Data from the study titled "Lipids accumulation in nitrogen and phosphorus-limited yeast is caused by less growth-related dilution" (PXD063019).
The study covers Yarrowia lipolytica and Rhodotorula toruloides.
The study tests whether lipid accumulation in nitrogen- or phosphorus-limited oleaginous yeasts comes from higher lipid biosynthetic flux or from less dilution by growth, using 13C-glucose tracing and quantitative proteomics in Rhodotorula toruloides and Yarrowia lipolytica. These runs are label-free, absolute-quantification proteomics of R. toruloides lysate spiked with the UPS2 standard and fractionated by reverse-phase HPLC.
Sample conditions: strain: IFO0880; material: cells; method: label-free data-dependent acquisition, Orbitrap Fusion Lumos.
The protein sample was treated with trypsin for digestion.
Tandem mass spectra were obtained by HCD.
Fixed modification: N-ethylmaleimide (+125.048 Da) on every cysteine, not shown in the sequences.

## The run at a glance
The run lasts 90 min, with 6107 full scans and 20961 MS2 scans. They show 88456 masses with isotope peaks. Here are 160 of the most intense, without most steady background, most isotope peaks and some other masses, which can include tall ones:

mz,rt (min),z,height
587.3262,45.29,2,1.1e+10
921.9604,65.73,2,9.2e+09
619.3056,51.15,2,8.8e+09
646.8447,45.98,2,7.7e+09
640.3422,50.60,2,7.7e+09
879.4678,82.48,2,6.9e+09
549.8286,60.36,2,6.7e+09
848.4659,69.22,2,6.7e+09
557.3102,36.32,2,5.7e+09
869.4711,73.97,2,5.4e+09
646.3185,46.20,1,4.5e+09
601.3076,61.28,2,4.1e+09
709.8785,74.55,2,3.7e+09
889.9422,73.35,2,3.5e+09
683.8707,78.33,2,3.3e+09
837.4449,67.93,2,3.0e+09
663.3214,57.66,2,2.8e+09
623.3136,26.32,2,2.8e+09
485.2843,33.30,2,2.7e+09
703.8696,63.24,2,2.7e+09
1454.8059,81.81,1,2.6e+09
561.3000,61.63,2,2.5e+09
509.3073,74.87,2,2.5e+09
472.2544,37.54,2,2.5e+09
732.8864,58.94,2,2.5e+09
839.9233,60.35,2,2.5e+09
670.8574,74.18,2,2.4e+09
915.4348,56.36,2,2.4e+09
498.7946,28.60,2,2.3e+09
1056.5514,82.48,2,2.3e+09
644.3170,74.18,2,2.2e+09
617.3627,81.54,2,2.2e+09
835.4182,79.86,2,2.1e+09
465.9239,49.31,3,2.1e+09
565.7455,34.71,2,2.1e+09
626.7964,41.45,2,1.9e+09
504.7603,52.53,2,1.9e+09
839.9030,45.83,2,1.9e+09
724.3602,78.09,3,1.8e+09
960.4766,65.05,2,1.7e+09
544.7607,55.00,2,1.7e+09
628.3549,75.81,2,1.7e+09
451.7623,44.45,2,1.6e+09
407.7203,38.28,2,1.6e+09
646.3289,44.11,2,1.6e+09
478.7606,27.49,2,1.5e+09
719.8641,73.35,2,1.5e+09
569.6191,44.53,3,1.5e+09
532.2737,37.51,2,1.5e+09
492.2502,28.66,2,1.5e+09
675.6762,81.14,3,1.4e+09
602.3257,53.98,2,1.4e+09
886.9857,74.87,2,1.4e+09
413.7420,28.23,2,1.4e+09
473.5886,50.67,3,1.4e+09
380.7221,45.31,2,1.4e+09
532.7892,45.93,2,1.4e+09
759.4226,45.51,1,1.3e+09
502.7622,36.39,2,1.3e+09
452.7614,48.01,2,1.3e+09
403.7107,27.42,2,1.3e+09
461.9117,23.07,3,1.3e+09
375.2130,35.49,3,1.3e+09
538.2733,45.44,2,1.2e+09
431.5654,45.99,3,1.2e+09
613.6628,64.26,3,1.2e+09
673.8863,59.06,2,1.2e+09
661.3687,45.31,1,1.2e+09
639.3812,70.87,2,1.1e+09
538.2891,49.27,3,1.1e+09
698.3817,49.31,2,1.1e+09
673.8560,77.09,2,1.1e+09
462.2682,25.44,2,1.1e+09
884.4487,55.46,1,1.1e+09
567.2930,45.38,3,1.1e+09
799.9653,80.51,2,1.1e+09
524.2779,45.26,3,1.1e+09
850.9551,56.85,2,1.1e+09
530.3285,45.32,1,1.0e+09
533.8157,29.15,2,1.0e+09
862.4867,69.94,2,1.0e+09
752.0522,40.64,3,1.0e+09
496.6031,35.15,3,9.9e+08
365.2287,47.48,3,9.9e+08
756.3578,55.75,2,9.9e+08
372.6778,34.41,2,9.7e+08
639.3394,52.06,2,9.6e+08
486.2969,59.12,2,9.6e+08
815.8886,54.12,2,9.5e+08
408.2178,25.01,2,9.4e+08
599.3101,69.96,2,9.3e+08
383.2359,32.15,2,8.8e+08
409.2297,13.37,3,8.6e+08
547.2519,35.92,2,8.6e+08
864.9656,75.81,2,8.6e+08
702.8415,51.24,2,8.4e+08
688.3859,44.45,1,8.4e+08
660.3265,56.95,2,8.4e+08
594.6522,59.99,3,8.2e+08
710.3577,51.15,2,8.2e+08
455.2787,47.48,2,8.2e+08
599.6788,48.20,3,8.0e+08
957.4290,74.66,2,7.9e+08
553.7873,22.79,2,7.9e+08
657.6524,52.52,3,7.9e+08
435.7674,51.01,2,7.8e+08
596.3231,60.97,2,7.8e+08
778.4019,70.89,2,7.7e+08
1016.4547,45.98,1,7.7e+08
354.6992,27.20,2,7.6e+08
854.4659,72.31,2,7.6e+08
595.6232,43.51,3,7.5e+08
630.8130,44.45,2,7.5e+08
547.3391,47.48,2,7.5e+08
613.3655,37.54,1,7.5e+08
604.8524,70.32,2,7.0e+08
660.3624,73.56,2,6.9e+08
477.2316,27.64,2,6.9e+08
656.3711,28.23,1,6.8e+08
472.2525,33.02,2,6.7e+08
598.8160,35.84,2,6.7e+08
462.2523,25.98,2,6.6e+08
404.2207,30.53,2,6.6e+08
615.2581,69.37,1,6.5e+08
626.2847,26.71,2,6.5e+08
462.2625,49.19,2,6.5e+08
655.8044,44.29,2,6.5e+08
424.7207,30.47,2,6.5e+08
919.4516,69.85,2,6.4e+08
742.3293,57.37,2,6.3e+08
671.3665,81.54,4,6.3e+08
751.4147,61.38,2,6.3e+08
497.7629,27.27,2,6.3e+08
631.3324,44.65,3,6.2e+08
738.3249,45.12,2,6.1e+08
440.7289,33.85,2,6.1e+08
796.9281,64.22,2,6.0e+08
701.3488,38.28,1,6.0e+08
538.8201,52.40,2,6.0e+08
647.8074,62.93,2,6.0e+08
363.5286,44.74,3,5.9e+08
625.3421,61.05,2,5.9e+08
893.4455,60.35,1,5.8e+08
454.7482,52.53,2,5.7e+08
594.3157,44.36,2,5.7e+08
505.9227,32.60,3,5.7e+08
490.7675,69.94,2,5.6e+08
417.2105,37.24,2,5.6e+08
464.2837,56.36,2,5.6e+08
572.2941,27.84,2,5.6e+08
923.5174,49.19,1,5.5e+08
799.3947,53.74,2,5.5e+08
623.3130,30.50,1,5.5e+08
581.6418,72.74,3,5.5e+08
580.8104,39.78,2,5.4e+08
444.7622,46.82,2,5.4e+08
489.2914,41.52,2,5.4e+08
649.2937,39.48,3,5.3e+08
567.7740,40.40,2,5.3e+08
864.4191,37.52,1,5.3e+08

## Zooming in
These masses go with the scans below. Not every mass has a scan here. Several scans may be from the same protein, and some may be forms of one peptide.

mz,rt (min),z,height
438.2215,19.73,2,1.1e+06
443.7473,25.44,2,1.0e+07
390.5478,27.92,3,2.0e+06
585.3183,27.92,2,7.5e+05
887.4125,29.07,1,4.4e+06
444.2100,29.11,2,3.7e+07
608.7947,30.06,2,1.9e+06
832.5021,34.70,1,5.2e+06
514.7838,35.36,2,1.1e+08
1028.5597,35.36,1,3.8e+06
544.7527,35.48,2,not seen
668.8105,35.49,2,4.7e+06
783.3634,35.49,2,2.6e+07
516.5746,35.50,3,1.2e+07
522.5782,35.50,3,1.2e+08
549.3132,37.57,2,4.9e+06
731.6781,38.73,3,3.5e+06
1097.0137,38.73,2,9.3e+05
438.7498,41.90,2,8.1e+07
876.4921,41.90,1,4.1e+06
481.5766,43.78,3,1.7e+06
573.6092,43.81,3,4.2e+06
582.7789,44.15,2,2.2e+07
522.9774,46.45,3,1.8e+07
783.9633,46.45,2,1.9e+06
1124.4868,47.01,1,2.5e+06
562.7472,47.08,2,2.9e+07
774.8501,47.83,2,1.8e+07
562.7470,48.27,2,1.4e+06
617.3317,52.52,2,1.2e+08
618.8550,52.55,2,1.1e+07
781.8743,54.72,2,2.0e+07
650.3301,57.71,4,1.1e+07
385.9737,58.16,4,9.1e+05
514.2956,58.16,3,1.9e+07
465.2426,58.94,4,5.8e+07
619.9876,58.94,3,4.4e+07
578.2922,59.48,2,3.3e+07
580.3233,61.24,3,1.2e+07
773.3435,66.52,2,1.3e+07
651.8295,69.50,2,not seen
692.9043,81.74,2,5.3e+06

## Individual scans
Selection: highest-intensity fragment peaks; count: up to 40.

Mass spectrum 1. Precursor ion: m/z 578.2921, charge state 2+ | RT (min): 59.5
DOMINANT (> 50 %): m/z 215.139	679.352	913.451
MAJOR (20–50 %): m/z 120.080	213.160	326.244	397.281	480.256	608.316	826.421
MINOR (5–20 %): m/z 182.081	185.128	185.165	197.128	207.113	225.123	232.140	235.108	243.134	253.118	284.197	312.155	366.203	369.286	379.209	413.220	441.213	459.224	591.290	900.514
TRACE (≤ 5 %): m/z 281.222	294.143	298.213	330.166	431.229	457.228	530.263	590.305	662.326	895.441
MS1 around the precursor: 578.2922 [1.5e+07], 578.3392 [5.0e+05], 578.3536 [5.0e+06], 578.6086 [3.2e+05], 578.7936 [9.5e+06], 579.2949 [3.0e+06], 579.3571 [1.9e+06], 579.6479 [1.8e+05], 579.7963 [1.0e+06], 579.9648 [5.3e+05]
Fragment annotation: y2+ +GR = 232.140; y3+ +F = 379.209; y4+ +T = 480.256; y5+ +Q = 608.316; y6+ +A = 679.352; y7+ +F = 826.421; y8+ +S = 913.451; y8++ = 457.228; b2+ +EI = 243.134; b3+ +S = 330.166; y5-H2O+ = 590.305; y5-NH3+ = 591.290; y6-NH3+ = 662.326; y8-H2O+ = 895.441; b2-H2O+ = 225.123; b3-H2O+ = 312.155; b4-H2O+ = 459.224; b5-H2O+ = 530.263; a2+ = 215.139; int SF-CO = 207.113; int SF = 235.108; imm. F = 120.080
Top hit: EISFAQTFGR
P(correct): 0.99
Not ruled out: none

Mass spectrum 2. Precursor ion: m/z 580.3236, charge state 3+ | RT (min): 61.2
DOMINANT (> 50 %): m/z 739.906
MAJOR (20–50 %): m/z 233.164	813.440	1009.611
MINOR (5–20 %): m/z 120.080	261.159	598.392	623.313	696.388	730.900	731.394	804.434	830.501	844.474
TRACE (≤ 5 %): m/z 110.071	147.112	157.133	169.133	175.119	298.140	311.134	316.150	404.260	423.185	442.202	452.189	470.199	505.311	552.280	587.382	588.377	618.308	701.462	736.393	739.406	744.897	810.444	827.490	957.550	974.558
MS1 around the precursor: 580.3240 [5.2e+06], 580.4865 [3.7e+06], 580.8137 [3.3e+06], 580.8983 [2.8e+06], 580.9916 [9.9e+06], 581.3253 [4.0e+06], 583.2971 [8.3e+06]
Fragment annotation: y1+ +R = 175.119; y9+ = 1009.611; y9++ = 505.311; y13++ = 696.388; y14++ +S = 739.906; y15++ +F = 813.440; b2+ +IF = 261.159; y14-H2O++ = 730.900; y14-NH3++ = 731.394; y15-H2O++ = 804.434; a2+ = 233.164; imm. H = 110.071; imm. F = 120.080
Top hit: IFSGTSHPQLAQLIAR
P(correct): 0.90
Not ruled out: none

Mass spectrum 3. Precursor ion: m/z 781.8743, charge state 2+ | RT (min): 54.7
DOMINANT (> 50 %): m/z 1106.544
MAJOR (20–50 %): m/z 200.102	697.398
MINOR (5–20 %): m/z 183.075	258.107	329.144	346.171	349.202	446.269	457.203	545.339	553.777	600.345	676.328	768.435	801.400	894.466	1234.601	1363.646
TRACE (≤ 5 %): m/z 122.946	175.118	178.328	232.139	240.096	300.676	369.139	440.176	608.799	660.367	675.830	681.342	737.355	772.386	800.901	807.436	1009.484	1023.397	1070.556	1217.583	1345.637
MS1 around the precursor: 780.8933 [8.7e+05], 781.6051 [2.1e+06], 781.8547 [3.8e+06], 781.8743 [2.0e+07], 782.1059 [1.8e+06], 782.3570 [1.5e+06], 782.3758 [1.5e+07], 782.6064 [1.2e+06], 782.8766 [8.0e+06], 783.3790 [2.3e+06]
Fragment annotation: y1+ +R = 175.118; y2+ +G = 232.139; y4+ +TL = 446.269; y5+ +V = 545.339; y6+ +D = 660.367; y7+ +F = 807.436; y8+ +S = 894.466; y9+ +D = 1009.484; y10+ +P = 1106.544; y10++ = 553.777; y11+ +Q = 1234.601; y12+ +E = 1363.646; b2+ +AQ = 200.102; b3+ +E = 329.144; b4+ +Q = 457.203; y11-NH3+ = 1217.583; y11-H2O++ = 608.799; y12-H2O+ = 1345.637; y13-H2O++ = 737.355; b2-NH3+ = 183.075; b4-NH3+ = 440.176; int QE-H2O = 240.096; int QE = 258.107
Top hit: AQEQPDSFDVTLGR
P(correct): 0.99
Not ruled out: none

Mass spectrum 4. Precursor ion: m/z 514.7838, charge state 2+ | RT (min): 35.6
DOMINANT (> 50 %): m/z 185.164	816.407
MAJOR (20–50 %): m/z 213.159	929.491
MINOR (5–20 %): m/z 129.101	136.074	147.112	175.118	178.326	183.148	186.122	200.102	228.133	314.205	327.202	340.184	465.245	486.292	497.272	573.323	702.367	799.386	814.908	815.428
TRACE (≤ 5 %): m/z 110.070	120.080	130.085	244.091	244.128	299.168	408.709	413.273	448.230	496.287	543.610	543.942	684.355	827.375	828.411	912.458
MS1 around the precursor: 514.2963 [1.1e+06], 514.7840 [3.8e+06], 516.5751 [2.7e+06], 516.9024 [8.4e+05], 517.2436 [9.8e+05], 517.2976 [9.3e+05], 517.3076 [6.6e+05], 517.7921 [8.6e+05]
Fragment annotation: y1+ +K = 147.112; y4+ +PLE = 486.292; y5+ +S = 573.323; y6+ +E = 702.367; y7+ +N = 816.407; y7++ = 408.709; y8+ +L = 929.491; y8++ = 465.245; b2+ +VL = 213.159; b3+ +N = 327.202; y1-H2O+ = 129.101; y1-NH3+ = 130.085; y6-H2O+ = 684.355; y7-NH3+ = 799.386; y8-NH3+ = 912.458; a2+ = 185.164; int LN = 228.133; int NE = 244.091; int PLE = 340.184
Top hit: VLNESPLEK
P(correct): 0.99
Not ruled out: none

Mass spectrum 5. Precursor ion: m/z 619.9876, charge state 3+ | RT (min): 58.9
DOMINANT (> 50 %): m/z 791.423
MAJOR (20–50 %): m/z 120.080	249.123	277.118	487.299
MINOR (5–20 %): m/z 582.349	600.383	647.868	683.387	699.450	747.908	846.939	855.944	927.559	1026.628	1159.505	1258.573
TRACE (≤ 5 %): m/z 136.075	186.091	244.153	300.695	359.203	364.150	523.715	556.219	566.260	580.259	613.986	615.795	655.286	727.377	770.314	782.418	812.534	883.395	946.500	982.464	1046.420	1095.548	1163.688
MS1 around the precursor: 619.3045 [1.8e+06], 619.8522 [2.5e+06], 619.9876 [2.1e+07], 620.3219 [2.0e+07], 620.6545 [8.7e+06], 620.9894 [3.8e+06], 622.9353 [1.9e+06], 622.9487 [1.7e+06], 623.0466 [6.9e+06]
Fragment annotation: y4+ = 487.299; y4++ = 244.153; y5+ +L = 600.383; y5++ = 300.695; y6+ +V = 699.450; y7+ +L = 812.534; y8+ +D = 927.559; y9+ +V = 1026.628; y10+ +H = 1163.688; y10++ = 582.349; y11++ +M = 647.868; y12++ +A = 683.387; y13++ +E = 747.908; y14++ +S = 791.423; y15++ +E = 855.944; b2+ +FE = 277.118; b3+ +S = 364.150; b9+ = 1046.420; b9++ = 523.715; b10+ +L = 1159.505; b10++ = 580.259; b11+ +V = 1258.573; y14-H2O++ = 782.418; y15-H2O++ = 846.939; a2+ = 249.123; parent-H2O+++ = 613.986; imm. F = 120.080
Top hit: FESEAMHVDLVLPSRK
P(correct): 0.99
Not ruled out: none

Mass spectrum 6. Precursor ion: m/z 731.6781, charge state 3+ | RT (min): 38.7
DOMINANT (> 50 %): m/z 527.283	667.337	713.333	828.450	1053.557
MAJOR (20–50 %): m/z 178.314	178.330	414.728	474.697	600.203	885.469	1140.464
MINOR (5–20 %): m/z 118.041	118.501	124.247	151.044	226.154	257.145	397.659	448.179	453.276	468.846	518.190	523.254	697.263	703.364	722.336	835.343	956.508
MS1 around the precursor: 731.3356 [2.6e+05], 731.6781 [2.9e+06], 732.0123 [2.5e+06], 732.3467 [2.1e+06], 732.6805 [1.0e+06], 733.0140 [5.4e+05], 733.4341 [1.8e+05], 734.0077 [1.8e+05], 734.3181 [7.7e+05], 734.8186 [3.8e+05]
Fragment annotation: y8+ = 828.450; y8++ = 414.728; y9+ +G = 885.469; y10+ +A = 956.508; y11+ +P = 1053.557; y11++ = 527.283; b5+ = 600.203; b6+ +P = 697.263; b7++ +P = 397.659; b8++ +T = 448.179; b11+ +ASS = 1140.464; b9-H2O++ = 474.697
Top hit: HMESDPPTASSPAGPPASSLTR
P(correct): 0.90
Not ruled out: none

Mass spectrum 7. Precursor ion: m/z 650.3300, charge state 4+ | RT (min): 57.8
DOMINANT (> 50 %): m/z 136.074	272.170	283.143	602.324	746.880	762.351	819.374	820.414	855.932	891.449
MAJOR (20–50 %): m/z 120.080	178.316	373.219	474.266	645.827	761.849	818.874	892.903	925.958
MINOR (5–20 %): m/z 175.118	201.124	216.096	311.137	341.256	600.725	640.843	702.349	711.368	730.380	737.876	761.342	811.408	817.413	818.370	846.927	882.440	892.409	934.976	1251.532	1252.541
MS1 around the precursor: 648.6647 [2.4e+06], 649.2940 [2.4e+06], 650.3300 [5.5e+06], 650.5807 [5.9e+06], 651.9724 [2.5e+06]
Fragment annotation: y1+ +R = 175.118; y3+ +PT = 373.219; y4+ +T = 474.266; y5+ +Q = 602.324; y6+ +Q = 730.380; y7+ +S = 817.413; b12++ = 711.368; b13++ +A = 746.880; b14++ +F = 820.414; b15++ +A = 855.932; b16++ +A = 891.449; b12-H2O++ = 702.349; b13-H2O++ = 737.876; b14-H2O++ = 811.408; b15-H2O++ = 846.927; b16-H2O++ = 882.440; b17-H2O++ = 925.958; parent-H2O++++ = 645.827; int SQ = 216.096; imm. F = 120.080
Top hit: ELLQHGFIRDPDAFAASQQTPTR
P(correct): 0.90
Not ruled out: none

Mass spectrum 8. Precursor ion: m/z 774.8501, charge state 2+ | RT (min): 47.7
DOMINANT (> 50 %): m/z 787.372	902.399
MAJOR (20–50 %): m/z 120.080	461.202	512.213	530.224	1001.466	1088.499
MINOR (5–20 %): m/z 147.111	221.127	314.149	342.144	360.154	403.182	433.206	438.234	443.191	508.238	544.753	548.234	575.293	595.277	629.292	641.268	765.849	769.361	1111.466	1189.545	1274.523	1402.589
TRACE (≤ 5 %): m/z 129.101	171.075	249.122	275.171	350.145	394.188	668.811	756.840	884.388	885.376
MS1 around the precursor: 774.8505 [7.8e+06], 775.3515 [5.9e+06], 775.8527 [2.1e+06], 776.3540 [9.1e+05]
Fragment annotation: y1+ +K = 147.111; y2+ +Q = 275.171; y3+ +Y = 438.234; y4+ +H = 575.293; y6+ +PD = 787.372; y6++ = 394.188; y7+ +D = 902.399; y8+ +V = 1001.466; y9+ +S = 1088.499; y9++ = 544.753; y10+ +T = 1189.545; y10++ = 595.277; y11++ +F = 668.811; b3+ +[-17.0265]-QTF = 360.154; b4+ +T = 461.202; b5+ +S = 548.234; b10+ = 1111.466; b11+ +Y = 1274.523; b12+ +Q = 1402.589; y1-H2O+ = 129.101; y6-H2O+ = 769.361; y7-H2O+ = 884.388; y7-NH3+ = 885.376; b3-H2O+ = 342.144; b4-H2O+ = 443.191; b5-H2O+ = 530.224; b6-H2O+ = 629.292; a4+ = 433.206; parent-H2O++ = 765.849; int TF-CO = 221.127; int TF = 249.122; int PDH = 350.145; int TSVD = 403.182; int PDHYQ = 641.268; imm. F = 120.080
Top hit: [-17.0265]-QTFTSVDPDHYQK
P(correct): 0.99
Not ruled out: none

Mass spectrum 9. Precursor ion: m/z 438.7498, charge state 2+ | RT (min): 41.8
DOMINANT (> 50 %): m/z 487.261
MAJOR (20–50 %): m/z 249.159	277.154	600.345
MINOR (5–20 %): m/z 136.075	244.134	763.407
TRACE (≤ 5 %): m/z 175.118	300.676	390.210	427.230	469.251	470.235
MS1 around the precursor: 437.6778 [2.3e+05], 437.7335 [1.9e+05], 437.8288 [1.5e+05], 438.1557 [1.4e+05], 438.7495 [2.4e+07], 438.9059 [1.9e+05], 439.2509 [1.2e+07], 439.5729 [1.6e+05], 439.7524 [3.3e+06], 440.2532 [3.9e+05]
Fragment annotation: y1+ +R = 175.118; y4+ +GSA = 390.210; y5+ +P = 487.261; y5++ = 244.134; y6+ +I = 600.345; y6++ = 300.676; y7+ +Y = 763.407; b2+ +LY = 277.154; y5-H2O+ = 469.251; y5-NH3+ = 470.235; a2+ = 249.159; imm. Y = 136.075
Top hit: LYIPGSAR
P(correct): 0.99
Not ruled out: none

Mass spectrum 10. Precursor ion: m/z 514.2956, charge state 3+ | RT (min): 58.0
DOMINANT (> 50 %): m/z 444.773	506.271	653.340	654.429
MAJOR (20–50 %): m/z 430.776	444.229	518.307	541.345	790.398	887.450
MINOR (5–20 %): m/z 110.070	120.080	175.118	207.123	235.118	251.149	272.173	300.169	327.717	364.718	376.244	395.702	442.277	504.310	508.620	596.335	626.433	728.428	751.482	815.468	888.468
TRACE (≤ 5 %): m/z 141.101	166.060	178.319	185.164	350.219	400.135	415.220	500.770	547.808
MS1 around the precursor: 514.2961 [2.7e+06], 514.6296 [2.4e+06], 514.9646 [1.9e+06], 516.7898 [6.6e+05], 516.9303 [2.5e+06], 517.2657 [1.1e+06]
Fragment annotation: y1+ +R = 175.118; y4+ +PYA = 506.271; y5+ +F = 653.340; y6+ +H = 790.398; y6++ = 395.702; y7+ +P = 887.450; y7++ = 444.229; y8++ +L = 500.770; b4+ = 442.277; b5+ +V = 541.345; b6+ +L = 654.429; b6++ = 327.717; b7+ +P = 751.482; b7++ = 376.244; b8++ +H = 444.773; b9++ +F = 518.307; a6+ = 626.433; parent-NH3+++ = 508.620; int PH-CO = 207.123; int PH = 235.118; imm. H = 110.070; imm. F = 120.080
Top hit: RITAVLPHFPYAR
P(correct): 0.99
Not ruled out: none

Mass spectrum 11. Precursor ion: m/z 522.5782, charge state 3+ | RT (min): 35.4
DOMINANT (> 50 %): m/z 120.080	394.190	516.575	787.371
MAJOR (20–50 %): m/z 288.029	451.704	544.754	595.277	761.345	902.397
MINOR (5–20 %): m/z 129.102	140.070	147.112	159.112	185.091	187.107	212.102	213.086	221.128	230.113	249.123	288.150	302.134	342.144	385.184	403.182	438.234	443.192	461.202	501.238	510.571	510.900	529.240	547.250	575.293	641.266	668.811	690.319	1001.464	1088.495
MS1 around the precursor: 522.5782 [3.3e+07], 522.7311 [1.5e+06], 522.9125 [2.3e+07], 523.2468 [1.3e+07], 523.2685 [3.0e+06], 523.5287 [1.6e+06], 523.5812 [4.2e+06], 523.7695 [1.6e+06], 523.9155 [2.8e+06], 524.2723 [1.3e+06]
Against scan 8, this peptide measures about 17.03 Da heavier. Recurring here: scan 8's y6+, y6++, y7+, y8+, y9+, y9++, y10++ and y11++.
Fragment annotation: y1+ +K = 147.112; y3+ +YQ = 438.234; y4+ +H = 575.293; y4++ = 288.150; y5+ +D = 690.319; y6+ +P = 787.371; y6++ = 394.190; y7+ +D = 902.397; y7++ = 451.704; y8+ +V = 1001.464; y8++ = 501.238; y9+ +S = 1088.495; y9++ = 544.754; y10++ +T = 595.277; y11++ +F = 668.811; b2+ +QT = 230.113; y1-H2O+ = 129.102; y6-H2O++ = 385.184; y7-NH3++ = 443.192; b2-H2O+ = 212.102; b2-NH3+ = 213.086; b4-NH3+ = 461.202; b5-H2O+ = 547.250; b7-H2O+ = 761.345; parent-H2O+++ = 516.575; int SV-CO = 159.112; int SV = 187.107; int TF-CO = 221.128; int TF = 249.123; int SVD = 302.134; int TSVD = 403.182; int PDHYQ = 641.266; imm. F = 120.080
Top hit: QTFTSVDPDHYQK
P(correct): 0.99
Not ruled out: none

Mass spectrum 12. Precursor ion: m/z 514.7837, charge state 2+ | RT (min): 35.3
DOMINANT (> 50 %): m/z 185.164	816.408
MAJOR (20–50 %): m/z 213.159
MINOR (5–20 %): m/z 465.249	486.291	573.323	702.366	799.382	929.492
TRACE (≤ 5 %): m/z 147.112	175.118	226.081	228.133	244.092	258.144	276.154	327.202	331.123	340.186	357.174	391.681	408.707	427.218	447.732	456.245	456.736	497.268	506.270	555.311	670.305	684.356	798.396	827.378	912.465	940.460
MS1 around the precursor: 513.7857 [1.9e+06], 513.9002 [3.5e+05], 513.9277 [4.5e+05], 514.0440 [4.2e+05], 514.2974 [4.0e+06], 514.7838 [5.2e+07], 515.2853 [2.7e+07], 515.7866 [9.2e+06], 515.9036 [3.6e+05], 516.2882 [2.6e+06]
Same precursor as scan 4 and at about the same time. The peaks in common include that scan's y1+, y4+, y5+, y6+, y7+, y7++, y8+ and y8++.
Fragment annotation: y1+ +K = 147.112; y2+ +E = 276.154; y4+ +PL = 486.291; y5+ +S = 573.323; y6+ +E = 702.366; y7+ +N = 816.408; y7++ = 408.707; y8+ +L = 929.492; y8++ = 465.249; b2+ +VL = 213.159; b3+ +N = 327.202; b4+ +E = 456.245; y2-H2O+ = 258.144; y5-H2O+ = 555.311; y6-H2O+ = 684.356; y7-H2O+ = 798.396; y7-NH3+ = 799.382; y8-NH3+ = 912.465; y8-NH3++ = 456.736; a2+ = 185.164; parent-NH3++ = 506.270; int NE-H2O = 226.081; int LN = 228.133; int NE = 244.092; int NES = 331.123; int PLE = 340.186; int LNE = 357.174; int ESPL = 427.218
Top hit: VLNESPLEK
P(correct): 0.99
Not ruled out: none

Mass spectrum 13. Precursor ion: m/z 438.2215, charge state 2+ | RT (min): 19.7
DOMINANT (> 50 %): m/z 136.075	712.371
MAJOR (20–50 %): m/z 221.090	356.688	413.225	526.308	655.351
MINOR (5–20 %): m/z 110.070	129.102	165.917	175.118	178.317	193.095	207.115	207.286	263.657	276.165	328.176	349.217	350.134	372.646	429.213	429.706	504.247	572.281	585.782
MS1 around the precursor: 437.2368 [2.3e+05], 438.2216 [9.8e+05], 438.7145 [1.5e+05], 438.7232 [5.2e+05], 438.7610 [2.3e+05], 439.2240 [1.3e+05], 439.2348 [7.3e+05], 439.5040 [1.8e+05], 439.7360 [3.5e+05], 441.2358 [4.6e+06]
Fragment annotation: y1+ +R = 175.118; y2+ +T = 276.165; y3+ +H = 413.225; y4+ +I = 526.308; y4++ = 263.657; y5+ +E = 655.351; y5++ = 328.176; y6+ +G = 712.371; y6++ = 356.688; b2+ +YG = 221.090; b3+ +E = 350.134; a2+ = 193.095; parent-H2O++ = 429.213; parent-NH3++ = 429.706; imm. H = 110.070; imm. Y = 136.075
Top hit: YGEIHTR
P(correct): 0.99
Not ruled out: none

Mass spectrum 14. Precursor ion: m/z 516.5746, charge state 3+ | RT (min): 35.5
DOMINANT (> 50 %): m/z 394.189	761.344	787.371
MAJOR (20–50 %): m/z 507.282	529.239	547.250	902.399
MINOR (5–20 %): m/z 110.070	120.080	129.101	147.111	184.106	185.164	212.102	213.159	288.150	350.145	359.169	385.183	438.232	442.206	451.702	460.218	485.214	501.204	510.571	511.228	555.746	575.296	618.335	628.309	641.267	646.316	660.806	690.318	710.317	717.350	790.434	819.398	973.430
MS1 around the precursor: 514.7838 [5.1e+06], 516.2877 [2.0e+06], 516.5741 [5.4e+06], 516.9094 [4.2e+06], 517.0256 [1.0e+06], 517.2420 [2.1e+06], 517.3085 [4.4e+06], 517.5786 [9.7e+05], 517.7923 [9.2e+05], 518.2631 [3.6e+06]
Against scan 11, the neutral mass is about 18.01 Da lighter. Shared peaks include that scan's y3+, y4+, y4++, y5+, y6+, y6++, y7+ and y7++.
Fragment annotation: y1+ +K = 147.111; y3+ +YQ = 438.232; y4+ +H = 575.296; y4++ = 288.150; y5+ +D = 690.318; y6+ +P = 787.371; y6++ = 394.189; y7+ +D = 902.399; y7++ = 451.702; b4+ = 460.218; b5+ +S = 547.250; b6+ +V = 646.316; b7+ +D = 761.344; b9+ +PD = 973.430; b10++ +H = 555.746; y1-H2O+ = 129.101; y6-H2O++ = 385.183; b2-H2O+ = 212.102; b3-H2O+ = 359.169; b4-H2O+ = 442.206; b5-H2O+ = 529.239; b6-H2O+ = 628.309; parent-H2O+++ = 510.571; int PDH = 350.145; int PDHYQ = 641.267; imm. H = 110.070; imm. F = 120.080
Top hit: QTFT[-18.0106]SVDPDHYQK
P(correct): 0.50
Not ruled out: QT[-18.0106]FTSVDPDHYQK, probability 0.30; QTFTS[-18.0106]VDPDHYQK, probability 0.10

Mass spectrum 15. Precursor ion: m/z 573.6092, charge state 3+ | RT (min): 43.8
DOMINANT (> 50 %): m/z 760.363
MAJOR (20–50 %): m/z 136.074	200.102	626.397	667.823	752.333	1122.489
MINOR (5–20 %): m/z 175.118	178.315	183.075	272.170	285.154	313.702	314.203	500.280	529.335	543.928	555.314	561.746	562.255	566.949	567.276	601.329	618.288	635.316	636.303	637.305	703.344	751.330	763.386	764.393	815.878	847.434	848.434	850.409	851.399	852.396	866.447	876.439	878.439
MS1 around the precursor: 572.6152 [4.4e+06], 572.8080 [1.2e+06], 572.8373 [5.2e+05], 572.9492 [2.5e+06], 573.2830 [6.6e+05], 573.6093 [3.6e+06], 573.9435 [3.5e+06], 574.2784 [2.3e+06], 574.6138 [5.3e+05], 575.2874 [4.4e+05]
Fragment annotation: y1+ +R = 175.118; y8+ = 1122.489; y8++ = 561.746; y9++ +I = 618.288; y10++ +V = 667.823; y11++ +A = 703.344; y12++ +N = 760.363; b2+ +AQ = 200.102; y13-NH3++ = 815.878; b2-NH3+ = 183.075; int NAV = 285.154; imm. Y = 136.074
Top hit: AQNAVICDKPTYDR
P(correct): 0.90
Not ruled out: none
Likely co-fragmented peptide: RTEITYTVDATGEMK, 3+, precursor 572.28. Ions: b4+ = 500.280; b5+ = 601.329; y6+ = 636.303; y7+ = 751.330; b6+ = 764.393

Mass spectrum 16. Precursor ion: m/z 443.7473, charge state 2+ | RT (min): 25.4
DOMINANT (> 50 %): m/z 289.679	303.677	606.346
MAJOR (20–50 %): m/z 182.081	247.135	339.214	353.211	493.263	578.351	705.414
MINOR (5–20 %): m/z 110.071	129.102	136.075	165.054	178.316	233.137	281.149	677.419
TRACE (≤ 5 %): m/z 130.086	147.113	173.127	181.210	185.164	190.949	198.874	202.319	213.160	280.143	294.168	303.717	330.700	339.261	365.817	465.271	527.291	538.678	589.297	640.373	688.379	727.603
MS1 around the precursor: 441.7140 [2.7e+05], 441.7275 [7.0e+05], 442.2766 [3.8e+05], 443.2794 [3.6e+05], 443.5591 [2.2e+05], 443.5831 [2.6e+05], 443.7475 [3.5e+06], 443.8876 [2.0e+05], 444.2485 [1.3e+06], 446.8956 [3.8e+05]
Fragment annotation: y1+ +Y = 182.081; y2+ +V = 281.149; b2+ +HR = 294.168; b4+ +AQ = 493.263; b4++ = 247.135; b5+ +L = 606.346; b5++ = 303.677; b6+ +V = 705.414; b6++ = 353.211; a5+ = 578.351; a6+ = 677.419; int LV-CO = 185.164; int LV = 213.160; imm. H = 110.071; imm. Y = 136.075
Top hit: HRAQLVY
P(correct): 0.85
Not ruled out: none

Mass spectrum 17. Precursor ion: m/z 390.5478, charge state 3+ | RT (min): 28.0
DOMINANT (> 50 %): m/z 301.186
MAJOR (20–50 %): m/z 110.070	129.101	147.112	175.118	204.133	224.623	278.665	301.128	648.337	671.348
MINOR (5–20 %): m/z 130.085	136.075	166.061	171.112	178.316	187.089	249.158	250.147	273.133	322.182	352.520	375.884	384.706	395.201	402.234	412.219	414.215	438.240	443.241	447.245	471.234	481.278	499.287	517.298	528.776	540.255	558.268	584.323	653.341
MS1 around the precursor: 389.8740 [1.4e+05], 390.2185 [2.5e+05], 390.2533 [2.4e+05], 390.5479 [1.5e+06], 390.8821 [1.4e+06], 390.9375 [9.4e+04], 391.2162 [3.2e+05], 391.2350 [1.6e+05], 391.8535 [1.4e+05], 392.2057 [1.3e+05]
Fragment annotation: y1+ +K = 147.112; y2+ +G = 204.133; y3+ +P = 301.186; y4+ +T = 402.234; y5+ +P = 499.287; y5++ = 250.147; y9++ = 447.245; y10++ +Y = 528.776; b3+ +IYH = 414.215; b4+ +G = 471.234; b5+ +L = 584.323; b6+ +S = 671.348; b7++ +P = 384.706; y1-H2O+ = 129.101; y1-NH3+ = 130.085; y5-H2O+ = 481.278; y9-H2O++ = 438.240; b6-H2O+ = 653.341; a2+ = 249.158; a4+ = 443.241; int GL = 171.112; int YH-CO = 273.133; int YH = 301.128; int HGLS = 395.201; imm. H = 110.070; imm. Y = 136.075
Top hit: IYHGLSPTPGK
P(correct): 0.99
Not ruled out: none

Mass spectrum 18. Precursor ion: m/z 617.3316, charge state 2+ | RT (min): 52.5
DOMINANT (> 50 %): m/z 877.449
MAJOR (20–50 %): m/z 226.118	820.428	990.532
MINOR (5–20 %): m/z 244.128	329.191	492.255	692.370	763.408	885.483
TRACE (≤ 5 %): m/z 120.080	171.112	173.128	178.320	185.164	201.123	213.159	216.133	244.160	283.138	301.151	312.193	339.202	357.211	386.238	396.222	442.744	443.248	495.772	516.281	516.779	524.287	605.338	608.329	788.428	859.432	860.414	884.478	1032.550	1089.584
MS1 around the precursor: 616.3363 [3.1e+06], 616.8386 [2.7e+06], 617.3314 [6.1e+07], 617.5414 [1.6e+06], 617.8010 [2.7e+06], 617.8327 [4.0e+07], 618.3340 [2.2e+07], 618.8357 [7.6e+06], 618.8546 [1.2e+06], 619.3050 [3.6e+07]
Fragment annotation: y3+ +GPR = 329.191; y4+ +Y = 492.255; y5+ +L = 605.338; y6+ +S = 692.370; y7+ +A = 763.408; y8+ +G = 820.428; y9+ +G = 877.449; y10+ +L = 990.532; y10++ = 495.772; b3+ +GSV = 244.128; b4+ +L = 357.211; y9-H2O+ = 859.432; b3-H2O+ = 226.118; b4-H2O+ = 339.202; b5-H2O+ = 396.222; a3+ = 216.133; parent-H2O++ = 608.329; int LG = 171.112; int SL-CO = 173.128; int VL-CO = 185.164; int SL = 201.123; int VL = 213.159
Top hit: GSVLGGASLYGPR
P(correct): 0.99
Not ruled out: none

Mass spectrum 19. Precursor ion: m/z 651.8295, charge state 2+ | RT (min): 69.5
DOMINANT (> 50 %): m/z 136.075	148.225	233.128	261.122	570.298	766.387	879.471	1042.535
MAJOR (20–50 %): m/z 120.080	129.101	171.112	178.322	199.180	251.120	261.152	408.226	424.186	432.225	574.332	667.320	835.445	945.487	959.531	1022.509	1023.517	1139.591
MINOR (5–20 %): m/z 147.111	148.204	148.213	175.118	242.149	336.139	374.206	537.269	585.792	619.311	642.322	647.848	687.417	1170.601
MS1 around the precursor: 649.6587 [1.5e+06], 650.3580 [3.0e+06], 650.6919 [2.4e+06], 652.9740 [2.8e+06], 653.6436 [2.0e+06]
Fragment annotation: y1+ +K = 147.111; y2+ +N = 261.152; y3+ +F = 408.226; y5+ +MQ = 667.320; y6+ +V = 766.387; y7+ +L = 879.471; y8+ +Y = 1042.535; y9+ +P = 1139.591; y9++ = 570.298; b2+ +YP = 261.122; b3+ +Y = 424.186; b4+ +L = 537.269; y1-H2O+ = 129.101; a2+ = 233.128; int PYL = 374.206; imm. F = 120.080; imm. Y = 136.075
Top hit: YPYLVMQFNK
P(correct): 0.99
Not ruled out: none

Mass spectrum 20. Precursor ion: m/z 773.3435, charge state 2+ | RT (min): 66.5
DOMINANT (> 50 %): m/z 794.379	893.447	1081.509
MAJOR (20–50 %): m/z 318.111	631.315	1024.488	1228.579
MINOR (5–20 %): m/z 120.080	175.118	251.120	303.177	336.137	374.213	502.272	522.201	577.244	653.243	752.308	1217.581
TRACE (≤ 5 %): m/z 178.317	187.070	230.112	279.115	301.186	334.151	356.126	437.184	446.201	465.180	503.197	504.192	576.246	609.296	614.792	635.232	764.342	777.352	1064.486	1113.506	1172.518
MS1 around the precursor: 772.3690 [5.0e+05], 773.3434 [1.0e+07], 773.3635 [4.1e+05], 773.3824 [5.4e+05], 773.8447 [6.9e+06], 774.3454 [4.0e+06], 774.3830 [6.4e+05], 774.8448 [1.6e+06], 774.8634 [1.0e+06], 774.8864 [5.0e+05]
Fragment annotation: y1+ +R = 175.118; y2+ +Q = 303.177; y3+ +A = 374.213; y4+ +Q = 502.272; y5+ +E = 631.315; y6+ +Y = 794.379; y7+ +V = 893.447; y8+ +M = 1024.488; y9+ +G = 1081.509; y10+ +F = 1228.579; y10++ = 614.792; b2+ +AD = 187.070; b3+ +M = 318.111; b4+ +F = 465.180; b5+ +G = 522.201; b6+ +M = 653.243; b7+ +V = 752.308; y6-NH3+ = 777.352; y9-NH3+ = 1064.486; b5-H2O+ = 504.192; b6-H2O+ = 635.232; a4+ = 437.184; parent-H2O++ = 764.342; int MF-CO = 251.120; int MF = 279.115; int MFG = 336.137; imm. F = 120.080
Top hit: ADMFGMVYEQAQR
P(correct): 0.99
Not ruled out: none

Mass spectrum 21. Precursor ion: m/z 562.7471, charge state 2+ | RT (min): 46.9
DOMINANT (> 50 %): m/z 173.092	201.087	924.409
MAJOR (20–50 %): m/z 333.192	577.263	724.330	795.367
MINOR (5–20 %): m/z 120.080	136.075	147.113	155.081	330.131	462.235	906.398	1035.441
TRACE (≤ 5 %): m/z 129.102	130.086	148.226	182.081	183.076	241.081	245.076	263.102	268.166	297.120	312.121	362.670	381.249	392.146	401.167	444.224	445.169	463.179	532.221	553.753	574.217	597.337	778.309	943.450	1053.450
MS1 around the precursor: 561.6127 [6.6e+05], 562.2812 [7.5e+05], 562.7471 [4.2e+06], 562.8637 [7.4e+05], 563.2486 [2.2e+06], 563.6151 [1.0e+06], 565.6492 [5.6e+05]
Fragment annotation: y1+ +K = 147.113; y2+ +W = 333.192; y3+ +E = 462.235; y4+ +D = 577.263; y5+ +F = 724.330; y5++ = 362.670; y6+ +A = 795.367; y7+ +E = 924.409; y8+ +E = 1053.450; b2+ +AE = 201.087; b3+ +E = 330.131; b4+ +A = 401.167; y1-H2O+ = 129.102; y1-NH3+ = 130.086; y3-H2O+ = 444.224; y7-H2O+ = 906.398; y8-H2O+ = 1035.441; b2-H2O+ = 183.076; b3-H2O+ = 312.121; a2+ = 173.092; int DE = 245.076; int FD = 263.102; int FDE = 392.146; int EAFD = 463.179; imm. F = 120.080
Top hit: AEEAFDEWK
P(correct): 0.99
Not ruled out: none

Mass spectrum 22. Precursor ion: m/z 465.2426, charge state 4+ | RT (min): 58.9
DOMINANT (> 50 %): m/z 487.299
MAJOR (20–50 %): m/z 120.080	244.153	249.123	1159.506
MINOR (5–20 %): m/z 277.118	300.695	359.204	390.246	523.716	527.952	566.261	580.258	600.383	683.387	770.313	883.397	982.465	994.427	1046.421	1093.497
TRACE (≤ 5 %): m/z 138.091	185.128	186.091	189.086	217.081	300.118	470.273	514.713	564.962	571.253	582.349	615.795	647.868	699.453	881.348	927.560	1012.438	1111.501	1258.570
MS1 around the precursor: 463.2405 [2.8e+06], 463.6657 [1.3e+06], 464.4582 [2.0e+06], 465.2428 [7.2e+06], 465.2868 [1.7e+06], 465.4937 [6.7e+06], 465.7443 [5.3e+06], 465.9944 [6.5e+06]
The same neutral mass as scan 5, in a different charge state and at about the same time. The peaks in common include that scan's y4++, y5+, y5++, y6+, y8+, y10++, y11++ and y12++.
Fragment annotation: y3+ +SRK = 390.246; y4+ +P = 487.299; y4++ = 244.153; y5+ +L = 600.383; y5++ = 300.695; y6+ +V = 699.453; y8+ +DL = 927.560; y10++ +HV = 582.349; y11++ +M = 647.868; y12++ +A = 683.387; y14+++ +SE = 527.952; b2+ +FE = 277.118; b9+ = 1046.421; b9++ = 523.716; b10+ +L = 1159.506; b10++ = 580.258; b11+ +V = 1258.570; y4-NH3+ = 470.273; b9-H2O++ = 514.713; b10-H2O++ = 571.253; a2+ = 249.123; int ES-CO = 189.086; int ES = 217.081; imm. F = 120.080
Top hit: FESEAMHVDLVLPSRK
P(correct): 0.99
Not ruled out: none

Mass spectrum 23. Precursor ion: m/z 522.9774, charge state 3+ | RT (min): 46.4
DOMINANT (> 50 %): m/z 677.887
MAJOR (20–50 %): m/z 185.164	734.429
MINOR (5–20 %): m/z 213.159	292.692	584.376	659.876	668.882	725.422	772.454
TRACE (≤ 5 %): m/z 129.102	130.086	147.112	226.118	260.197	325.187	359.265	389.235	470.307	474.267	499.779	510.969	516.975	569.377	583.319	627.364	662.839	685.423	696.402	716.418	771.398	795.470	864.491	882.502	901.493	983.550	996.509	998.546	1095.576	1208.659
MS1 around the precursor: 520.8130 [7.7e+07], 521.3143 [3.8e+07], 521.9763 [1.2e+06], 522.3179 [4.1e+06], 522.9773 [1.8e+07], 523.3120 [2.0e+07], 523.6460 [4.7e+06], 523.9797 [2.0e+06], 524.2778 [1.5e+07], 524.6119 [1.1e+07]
Fragment annotation: y1+ +K = 147.112; y2+ +L = 260.197; y3+ +V = 359.265; y5+ +PQ = 584.376; y5++ = 292.692; y6+ +T = 685.423; y7+ +S = 772.454; y8+ +E = 901.493; y9+ +P = 998.546; y9++ = 499.779; y11++ +RV = 627.364; y12++ +T = 677.887; y13++ +L = 734.429; b2+ +VL = 213.159; b4+ +TR = 470.307; b5+ +V = 569.377; b7+ +PE = 795.470; b8+ +S = 882.502; b9+ +T = 983.550; b11+ +PQ = 1208.659; y1-H2O+ = 129.102; y1-NH3+ = 130.086; y12-H2O++ = 668.882; y13-H2O++ = 725.422; b7-H2O++ = 389.235; b8-H2O+ = 864.491; a2+ = 185.164; parent-H2O+++ = 516.975; int PQ = 226.118; int PQV = 325.187
Top hit: VLTRVPESTPQVLK
P(correct): 0.99
Not ruled out: none

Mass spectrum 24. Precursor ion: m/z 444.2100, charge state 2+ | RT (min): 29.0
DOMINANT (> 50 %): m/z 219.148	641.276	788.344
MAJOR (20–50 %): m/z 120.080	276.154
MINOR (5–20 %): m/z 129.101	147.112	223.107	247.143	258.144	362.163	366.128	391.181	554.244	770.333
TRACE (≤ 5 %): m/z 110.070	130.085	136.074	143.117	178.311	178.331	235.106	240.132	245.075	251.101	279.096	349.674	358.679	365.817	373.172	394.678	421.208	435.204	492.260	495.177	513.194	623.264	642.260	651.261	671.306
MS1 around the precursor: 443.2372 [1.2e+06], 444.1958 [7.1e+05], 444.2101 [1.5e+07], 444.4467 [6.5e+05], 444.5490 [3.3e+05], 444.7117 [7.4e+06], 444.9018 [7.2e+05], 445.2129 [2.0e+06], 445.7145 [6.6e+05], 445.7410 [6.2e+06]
Fragment annotation: y1+ +K = 147.112; y2+ +E = 276.154; y3+ +D = 391.181; y4+ +Y = 554.244; y5+ +S = 641.276; y6+ +F = 788.344; y6++ = 394.678; b2+ +VF = 247.143; y1-H2O+ = 129.101; y1-NH3+ = 130.085; y2-H2O+ = 258.144; y3-H2O+ = 373.172; y5-H2O+ = 623.264; y6-H2O+ = 770.333; a2+ = 219.148; parent-H2O++ = 435.204; int SY-CO = 223.107; int FS = 235.106; int DE = 245.075; int SY = 251.101; int YD = 279.096; int SYD = 366.128; int FSYD = 513.194; imm. F = 120.080; imm. Y = 136.074
Top hit: VFSYDEK
P(correct): 0.99
Not ruled out: none

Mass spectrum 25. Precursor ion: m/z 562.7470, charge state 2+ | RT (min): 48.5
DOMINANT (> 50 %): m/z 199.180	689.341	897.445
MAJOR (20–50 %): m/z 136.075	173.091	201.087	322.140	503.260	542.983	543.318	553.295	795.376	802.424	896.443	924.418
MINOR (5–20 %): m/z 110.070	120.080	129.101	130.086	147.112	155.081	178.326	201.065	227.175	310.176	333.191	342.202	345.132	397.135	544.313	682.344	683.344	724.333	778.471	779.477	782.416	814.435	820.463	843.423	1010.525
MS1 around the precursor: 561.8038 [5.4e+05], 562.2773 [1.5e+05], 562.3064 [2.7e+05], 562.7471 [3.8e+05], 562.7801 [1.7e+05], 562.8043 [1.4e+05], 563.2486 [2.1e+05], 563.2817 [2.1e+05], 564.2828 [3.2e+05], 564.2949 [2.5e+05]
Same precursor as scan 21, but 2 min later. Recurring here: that scan's b2+, y1+, y2+, y5+, y6+ and y7+.
Fragment annotation: y1+ +K = 147.112; y2+ +W = 333.191; y5+ +FDE = 724.333; y6+ +A = 795.376; y7+ +E = 924.418; b2+ +AE = 201.087; y1-H2O+ = 129.101; y1-NH3+ = 130.086; a2+ = 173.091; imm. F = 120.080
Top hit: AEEAFDEWK
P(correct): 0.99
Not ruled out: none
Likely co-fragmented peptide: TGYLWGSSPR, 2+, precursor 562.28. Ions: b3+ = 322.140; y5+ = 503.260; y6+ = 689.341; y7+ = 802.424

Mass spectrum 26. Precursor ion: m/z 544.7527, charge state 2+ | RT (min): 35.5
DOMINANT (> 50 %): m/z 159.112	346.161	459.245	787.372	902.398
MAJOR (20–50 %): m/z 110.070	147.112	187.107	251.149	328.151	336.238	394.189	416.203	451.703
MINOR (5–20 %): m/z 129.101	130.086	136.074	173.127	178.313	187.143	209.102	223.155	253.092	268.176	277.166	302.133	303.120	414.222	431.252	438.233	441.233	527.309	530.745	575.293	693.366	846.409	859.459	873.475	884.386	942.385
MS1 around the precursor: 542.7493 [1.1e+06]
Relative to scan 11, this peptide measures about 477.22 Da lighter. Shared peaks include that scan's y1+, y3+, y4+, y6+, y6++, y7+ and y7++.
Fragment annotation: y1+ +K = 147.112; y3+ +YQ = 438.233; y4+ +H = 575.293; y6+ +PD = 787.372; y6++ = 394.189; y7+ +D = 902.398; y7++ = 451.703; b2+ +SV = 187.107; b3+ +D = 302.133; b8+ = 942.385; y1-H2O+ = 129.101; y1-NH3+ = 130.086; y7-H2O+ = 884.386; a2+ = 159.112; int DH = 253.092; imm. H = 110.070; imm. Y = 136.074
Top hit: SVDPDHYQK
P(correct): 0.98
Not ruled out: none

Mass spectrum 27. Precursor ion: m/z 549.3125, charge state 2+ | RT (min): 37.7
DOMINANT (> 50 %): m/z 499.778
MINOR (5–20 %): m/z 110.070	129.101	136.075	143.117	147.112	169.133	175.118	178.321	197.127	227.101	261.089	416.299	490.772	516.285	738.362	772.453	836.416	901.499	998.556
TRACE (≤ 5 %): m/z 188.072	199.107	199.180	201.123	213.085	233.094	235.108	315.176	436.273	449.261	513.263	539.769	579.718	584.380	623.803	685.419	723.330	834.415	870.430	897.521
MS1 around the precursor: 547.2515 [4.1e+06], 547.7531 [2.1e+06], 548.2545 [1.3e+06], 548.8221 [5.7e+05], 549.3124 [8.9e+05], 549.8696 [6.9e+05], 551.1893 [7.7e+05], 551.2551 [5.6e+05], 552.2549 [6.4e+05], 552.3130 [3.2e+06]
Against scan 23, the neutral mass is about 469.30 Da lighter. Recurring here: scan 23's y1+, y5+, y6+, y7+, y8+, y9+ and y9++.
Fragment annotation: y1+ +K = 147.112; y5+ = 584.380; y6+ +T = 685.419; y7+ +S = 772.453; y8+ +E = 901.499; y9+ +P = 998.556; y9++ = 499.778; b2+ +VP = 197.127; y1-H2O+ = 129.101; y9-H2O++ = 490.772; a2+ = 169.133; int TP = 199.107; int PE = 227.101
Top hit: VPESTPQVLK
P(correct): 0.98
Not ruled out: none

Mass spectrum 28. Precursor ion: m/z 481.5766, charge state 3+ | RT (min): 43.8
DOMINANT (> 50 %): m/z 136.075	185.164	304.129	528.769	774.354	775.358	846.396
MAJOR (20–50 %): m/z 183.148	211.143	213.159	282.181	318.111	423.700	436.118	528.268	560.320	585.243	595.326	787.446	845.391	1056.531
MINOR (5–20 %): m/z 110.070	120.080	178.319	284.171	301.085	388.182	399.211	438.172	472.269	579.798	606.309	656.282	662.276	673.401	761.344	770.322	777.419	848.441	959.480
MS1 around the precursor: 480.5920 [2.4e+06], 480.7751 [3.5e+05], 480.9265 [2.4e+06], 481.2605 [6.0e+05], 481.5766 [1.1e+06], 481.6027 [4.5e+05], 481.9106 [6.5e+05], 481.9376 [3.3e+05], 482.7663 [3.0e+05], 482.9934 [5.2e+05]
Fragment annotation: y2+ +HK = 284.171; y4+ +YL = 560.320; y5+ +L = 673.401; y6+ +N = 787.446; b4+ = 438.172; b5+ +F = 585.243; b6+ +A = 656.282; b7+ +N = 770.322; imm. H = 110.070; imm. F = 120.080; imm. Y = 136.075
Top hit: NHADFANLYLHK
P(correct): 0.98
Not ruled out: none

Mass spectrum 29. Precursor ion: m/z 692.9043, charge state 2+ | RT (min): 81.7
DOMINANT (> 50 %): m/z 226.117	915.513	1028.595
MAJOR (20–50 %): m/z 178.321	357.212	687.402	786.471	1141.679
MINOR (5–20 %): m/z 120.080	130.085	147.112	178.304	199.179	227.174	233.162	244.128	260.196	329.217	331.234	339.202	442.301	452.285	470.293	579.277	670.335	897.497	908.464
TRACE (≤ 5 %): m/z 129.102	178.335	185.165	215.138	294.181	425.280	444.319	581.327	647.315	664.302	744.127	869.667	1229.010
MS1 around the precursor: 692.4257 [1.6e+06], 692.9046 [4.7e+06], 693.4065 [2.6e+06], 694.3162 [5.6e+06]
Fragment annotation: y1+ +K = 147.112; y2+ +L = 260.196; y3+ +A = 331.234; y4+ +L = 444.319; y6+ +DQ = 687.402; y7+ +V = 786.471; y8+ +E = 915.513; y9+ +L = 1028.595; y10+ +L = 1141.679; b3+ +GSV = 244.128; b4+ +L = 357.212; b5+ +L = 470.293; y1-H2O+ = 129.102; y1-NH3+ = 130.085; y8-H2O+ = 897.497; b3-H2O+ = 226.117; b4-H2O+ = 339.202; b5-H2O+ = 452.285; b6-H2O+ = 581.327; a4+ = 329.217; a5+ = 442.301; int LL-CO = 199.179; int LL = 227.174
Top hit: GSVLLEVDQLALK
P(correct): 0.99
Not ruled out: none

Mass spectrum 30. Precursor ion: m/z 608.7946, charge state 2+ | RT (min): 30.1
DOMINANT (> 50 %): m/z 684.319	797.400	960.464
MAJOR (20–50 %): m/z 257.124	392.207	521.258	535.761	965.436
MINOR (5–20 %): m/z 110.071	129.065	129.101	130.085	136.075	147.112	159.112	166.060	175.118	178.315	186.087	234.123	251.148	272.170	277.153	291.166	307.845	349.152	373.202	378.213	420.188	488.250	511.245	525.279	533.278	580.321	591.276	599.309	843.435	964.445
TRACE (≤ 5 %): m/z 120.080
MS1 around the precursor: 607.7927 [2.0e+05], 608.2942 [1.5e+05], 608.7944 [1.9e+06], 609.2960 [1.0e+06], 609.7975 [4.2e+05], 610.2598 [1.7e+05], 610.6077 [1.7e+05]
Fragment annotation: y1+ +K = 147.112; y3+ +GS = 291.166; y4+ +T = 392.207; y5+ +E = 521.258; y6+ +Y = 684.319; y7+ +I = 797.400; y8+ +Y = 960.464; b2+ +AG = 129.065; b3+ +Q = 257.124; b4+ +Y = 420.188; b5+ +I = 533.278; y1-H2O+ = 129.101; y1-NH3+ = 130.085; y9-H2O++ = 535.761; b9-H2O+ = 965.436; int GQ = 186.087; int YI = 277.153; int GQY = 349.152; imm. Y = 136.075
Top hit: AGQYIYETGSK
P(correct): 0.99
Not ruled out: none

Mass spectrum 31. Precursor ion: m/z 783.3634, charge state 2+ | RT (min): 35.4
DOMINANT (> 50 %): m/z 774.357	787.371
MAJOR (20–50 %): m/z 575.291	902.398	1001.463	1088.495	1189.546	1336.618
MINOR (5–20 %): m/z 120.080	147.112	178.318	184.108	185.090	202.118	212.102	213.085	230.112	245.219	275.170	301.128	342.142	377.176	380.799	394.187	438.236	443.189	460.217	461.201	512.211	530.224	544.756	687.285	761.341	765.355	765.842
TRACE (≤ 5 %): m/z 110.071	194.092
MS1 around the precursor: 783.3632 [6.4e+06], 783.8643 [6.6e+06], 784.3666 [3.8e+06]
The same neutral mass as scan 11, in a different charge state and at about the same time. Recurring here: that scan's y3+, y4+, y6+, y6++, y7+, y8+, y9+ and y9++.
Fragment annotation: y1+ +K = 147.112; y2+ +Q = 275.170; y3+ +Y = 438.236; y4+ +H = 575.291; y6+ +PD = 787.371; y6++ = 394.187; y7+ +D = 902.398; y8+ +V = 1001.463; y9+ +S = 1088.495; y9++ = 544.756; y10+ +T = 1189.546; y11+ +F = 1336.618; b2+ +QT = 230.112; b3+ +F = 377.176; y7-NH3++ = 443.189; b2-H2O+ = 212.102; b2-NH3+ = 213.085; b4-H2O+ = 460.217; b4-NH3+ = 461.201; b7-H2O+ = 761.341; a2+ = 202.118; parent-H2O++ = 774.357; int HY = 301.128; imm. H = 110.071; imm. F = 120.080
Top hit: QTFTSVDPDHYQK
P(correct): 0.99
Not ruled out: none

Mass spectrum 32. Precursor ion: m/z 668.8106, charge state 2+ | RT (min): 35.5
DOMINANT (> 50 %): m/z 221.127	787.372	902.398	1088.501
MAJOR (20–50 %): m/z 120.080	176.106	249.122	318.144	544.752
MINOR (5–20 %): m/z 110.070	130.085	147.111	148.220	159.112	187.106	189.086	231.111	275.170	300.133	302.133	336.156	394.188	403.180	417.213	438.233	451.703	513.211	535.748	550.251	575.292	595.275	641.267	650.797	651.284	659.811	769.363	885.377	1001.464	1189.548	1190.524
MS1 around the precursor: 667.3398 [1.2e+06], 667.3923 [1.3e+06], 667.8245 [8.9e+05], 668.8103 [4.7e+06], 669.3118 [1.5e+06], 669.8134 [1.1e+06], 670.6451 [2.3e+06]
Relative to scan 31, the neutral mass is about 229.11 Da lighter. The two peak together, so the shorter may have broken off the longer in the ion source. Shared peaks include scan 31's y4+, y6+, y6++, y7+, y8+, y9+, y9++ and y10+.
Fragment annotation: y1+ +K = 147.111; y2+ +Q = 275.170; y3+ +Y = 438.233; y4+ +H = 575.292; y6+ +PD = 787.372; y6++ = 394.188; y7+ +D = 902.398; y7++ = 451.703; y8+ +V = 1001.464; y9+ +S = 1088.501; y9++ = 544.752; y10+ +T = 1189.548; y10++ = 595.275; b2+ +FT = 249.122; b3+ +S = 336.156; b5+ +VD = 550.251; b10+ = 1190.524; y1-NH3+ = 130.085; y6-H2O+ = 769.363; y7-NH3+ = 885.377; y9-H2O++ = 535.748; b2-H2O+ = 231.111; b3-H2O+ = 318.144; b4-H2O+ = 417.213; a2+ = 221.127; parent-H2O++ = 659.811; int SV-CO = 159.112; int SV = 187.106; int TS = 189.086; int SVD = 302.133; int TSVD = 403.180; int PDHY = 513.211; int PDHYQ = 641.267; imm. H = 110.070; imm. F = 120.080
Top hit: FTSVDPDHYQK
P(correct): 0.99
Not ruled out: none

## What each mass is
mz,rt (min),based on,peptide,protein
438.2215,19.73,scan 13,YGEIHTR,Serine/threonine-protein kinase TOR (A0A0K3C9A5)
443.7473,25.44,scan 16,HRAQLVY,40S ribosomal protein S25 (A0A0K3CFF0)
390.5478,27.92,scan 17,IYHGLSPTPGK,FACT complex subunit POB3 (A0A0K3CQE5)
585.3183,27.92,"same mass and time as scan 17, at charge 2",IYHGLSPTPGK,FACT complex subunit POB3 (A0A0K3CQE5)
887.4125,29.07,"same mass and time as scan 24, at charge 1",VFSYDEK,Quinonprotein alcohol dehydrogenase-like superfamily (A0A2S9ZZ18)
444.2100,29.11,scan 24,VFSYDEK,Quinonprotein alcohol dehydrogenase-like superfamily (A0A2S9ZZ18)
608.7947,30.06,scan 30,AGQYIYETGSK,methylmalonate-semialdehyde dehydrogenase (CoA acylating) (A0A511KBZ8)
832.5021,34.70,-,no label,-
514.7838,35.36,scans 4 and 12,VLNESPLEK,ribose-phosphate diphosphokinase (A0A061BFP0)
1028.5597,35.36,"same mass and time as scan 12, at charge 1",VLNESPLEK,ribose-phosphate diphosphokinase (A0A061BFP0)
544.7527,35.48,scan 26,SVDPDHYQK,Quinonprotein alcohol dehydrogenase-like superfamily (A0A2S9ZZ18)
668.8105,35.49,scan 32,FTSVDPDHYQK,Quinonprotein alcohol dehydrogenase-like superfamily (A0A2S9ZZ18)
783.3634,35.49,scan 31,QTFTSVDPDHYQK,Quinonprotein alcohol dehydrogenase-like superfamily (A0A2S9ZZ18)
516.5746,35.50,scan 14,QTFT[-18.0106]SVDPDHYQK (site uncertain),Quinonprotein alcohol dehydrogenase-like superfamily (A0A2S9ZZ18)
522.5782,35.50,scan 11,QTFTSVDPDHYQK,Quinonprotein alcohol dehydrogenase-like superfamily (A0A2S9ZZ18)
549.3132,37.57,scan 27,VPESTPQVLK,methylmalonate-semialdehyde dehydrogenase (CoA acylating) (A0A511KBZ8)
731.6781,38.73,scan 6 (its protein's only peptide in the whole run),HMESDPPTASSPAGPPASSLTR,BY PROTMAP: gi|472587960|gb|EMS25456.1| homeobox protein YOX1/YHP1 [Rhodosporidium toruloides NP11] gi|647401537|emb|CDR47852.1| RHTO0S15e02740g1_1 [Rhodosporidium toruloides] (A0A0K3CI40) (rests on one peptide)
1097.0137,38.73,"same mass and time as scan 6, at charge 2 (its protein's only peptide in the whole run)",HMESDPPTASSPAGPPASSLTR,BY PROTMAP: gi|472587960|gb|EMS25456.1| homeobox protein YOX1/YHP1 [Rhodosporidium toruloides NP11] gi|647401537|emb|CDR47852.1| RHTO0S15e02740g1_1 [Rhodosporidium toruloides] (A0A0K3CI40) (rests on one peptide)
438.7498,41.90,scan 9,LYIPGSAR,FACT complex subunit POB3 (A0A0K3CQE5)
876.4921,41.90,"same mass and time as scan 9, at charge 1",LYIPGSAR,FACT complex subunit POB3 (A0A0K3CQE5)
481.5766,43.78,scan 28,NHADFANLYLHK,Serine/threonine-protein kinase TOR (A0A0K3C9A5)
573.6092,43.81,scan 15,AQNAVICDKPTYDR,a variant or close relative of 40S ribosomal protein S25 (A0A0K3CFF0)
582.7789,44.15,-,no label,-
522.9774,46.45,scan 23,VLTRVPESTPQVLK,methylmalonate-semialdehyde dehydrogenase (CoA acylating) (A0A511KBZ8)
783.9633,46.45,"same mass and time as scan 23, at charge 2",VLTRVPESTPQVLK,methylmalonate-semialdehyde dehydrogenase (CoA acylating) (A0A511KBZ8)
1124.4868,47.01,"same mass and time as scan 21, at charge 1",AEEAFDEWK,methylmalonate-semialdehyde dehydrogenase (CoA acylating) (A0A511KBZ8)
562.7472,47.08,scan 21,AEEAFDEWK,methylmalonate-semialdehyde dehydrogenase (CoA acylating) (A0A511KBZ8)
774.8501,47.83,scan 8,[-17.0265]-QTFTSVDPDHYQK,Quinonprotein alcohol dehydrogenase-like superfamily (A0A2S9ZZ18)
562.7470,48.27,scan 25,AEEAFDEWK,methylmalonate-semialdehyde dehydrogenase (CoA acylating) (A0A511KBZ8)
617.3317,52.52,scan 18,GSVLGGASLYGPR,methylmalonate-semialdehyde dehydrogenase (CoA acylating) (A0A511KBZ8)
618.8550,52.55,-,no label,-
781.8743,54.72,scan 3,AQEQPDSFDVTLGR,Serine/threonine-protein kinase TOR (A0A0K3C9A5)
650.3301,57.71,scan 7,ELLQHGFIRDPDAFAASQQTPTR,FGENESH: predicted gene_12.306 protein (A0A0K3CPA6)
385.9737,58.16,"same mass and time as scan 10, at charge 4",RITAVLPHFPYAR,ribose-phosphate diphosphokinase (A0A061BFP0)
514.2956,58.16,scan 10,RITAVLPHFPYAR,ribose-phosphate diphosphokinase (A0A061BFP0)
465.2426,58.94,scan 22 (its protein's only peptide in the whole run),FESEAMHVDLVLPSRK,RHTO0S15e05006g1_1 (A0A061BF41) (rests on one peptide)
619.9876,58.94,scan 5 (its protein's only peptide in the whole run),FESEAMHVDLVLPSRK,RHTO0S15e05006g1_1 (A0A061BF41) (rests on one peptide)
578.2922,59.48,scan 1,EISFAQTFGR,Serine/threonine-protein kinase TOR (A0A0K3C9A5)
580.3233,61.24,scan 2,IFSGTSHPQLAQLIAR,ribose-phosphate diphosphokinase (A0A061BFP0)
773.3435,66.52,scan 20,ADMFGMVYEQAQR,Serine/threonine-protein kinase TOR (A0A0K3C9A5)
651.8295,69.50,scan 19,YPYLVMQFNK,FACT complex subunit POB3 (A0A0K3CQE5)
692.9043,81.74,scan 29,GSVLLEVDQLALK,FGENESH: predicted gene_12.306 protein (A0A0K3CPA6)

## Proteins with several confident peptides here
- Scans 1, 3, 13, 20 and 28: 5 peptides of Serine/threonine-protein kinase TOR (FGENESH: predicted gene_2.130, A0A0K3C9A5). These scans cover residues 62-68, 227-239, 304-315, 1348-1361 and 1903-1912 of its 2364 residues.
- Scans 2, 4, 10 and 12: 3 peptides of ribose-phosphate diphosphokinase (RHTO0S_20e01882g, A0A061BFP0). These scans cover residues 9-24, 90-102 and 268-276 of its 365 residues.
- Scans 7 and 29: 2 peptides of FGENESH: predicted gene_12.306 protein (FGENESH: predicted gene_12.306, A0A0K3CPA6). These scans cover residues 209-221 and 1315-1337 of its 1434 residues.
- Scans 8, 11, 14, 24, 26, 31 and 32: 4 peptides of Quinonprotein alcohol dehydrogenase-like superfamily (AAT19DRAFT_10521, A0A2S9ZZ18). These scans cover residues 118-124 and 133-145 of its 413 residues.
- Scans 9, 17 and 19: 3 peptides of FACT complex subunit POB3 (FGENESH: predicted gene_14.111, A0A0K3CQE5). These scans cover residues 10-20, 182-189 and 320-329 of its 586 residues.
- Scans 15 and 16: 2 peptides of 40S ribosomal protein S25 (FGENESH: predicted gene_6.471, A0A0K3CFF0) or of its close relatives.
- Scans 18, 21, 23, 25, 27 and 30: 5 peptides of methylmalonate-semialdehyde dehydrogenase (CoA acylating) (Rt10032_c02g0941, A0A511KBZ8). These scans cover residues 84-97, 103-111, 281-291 and 504-516 of its 549 residues.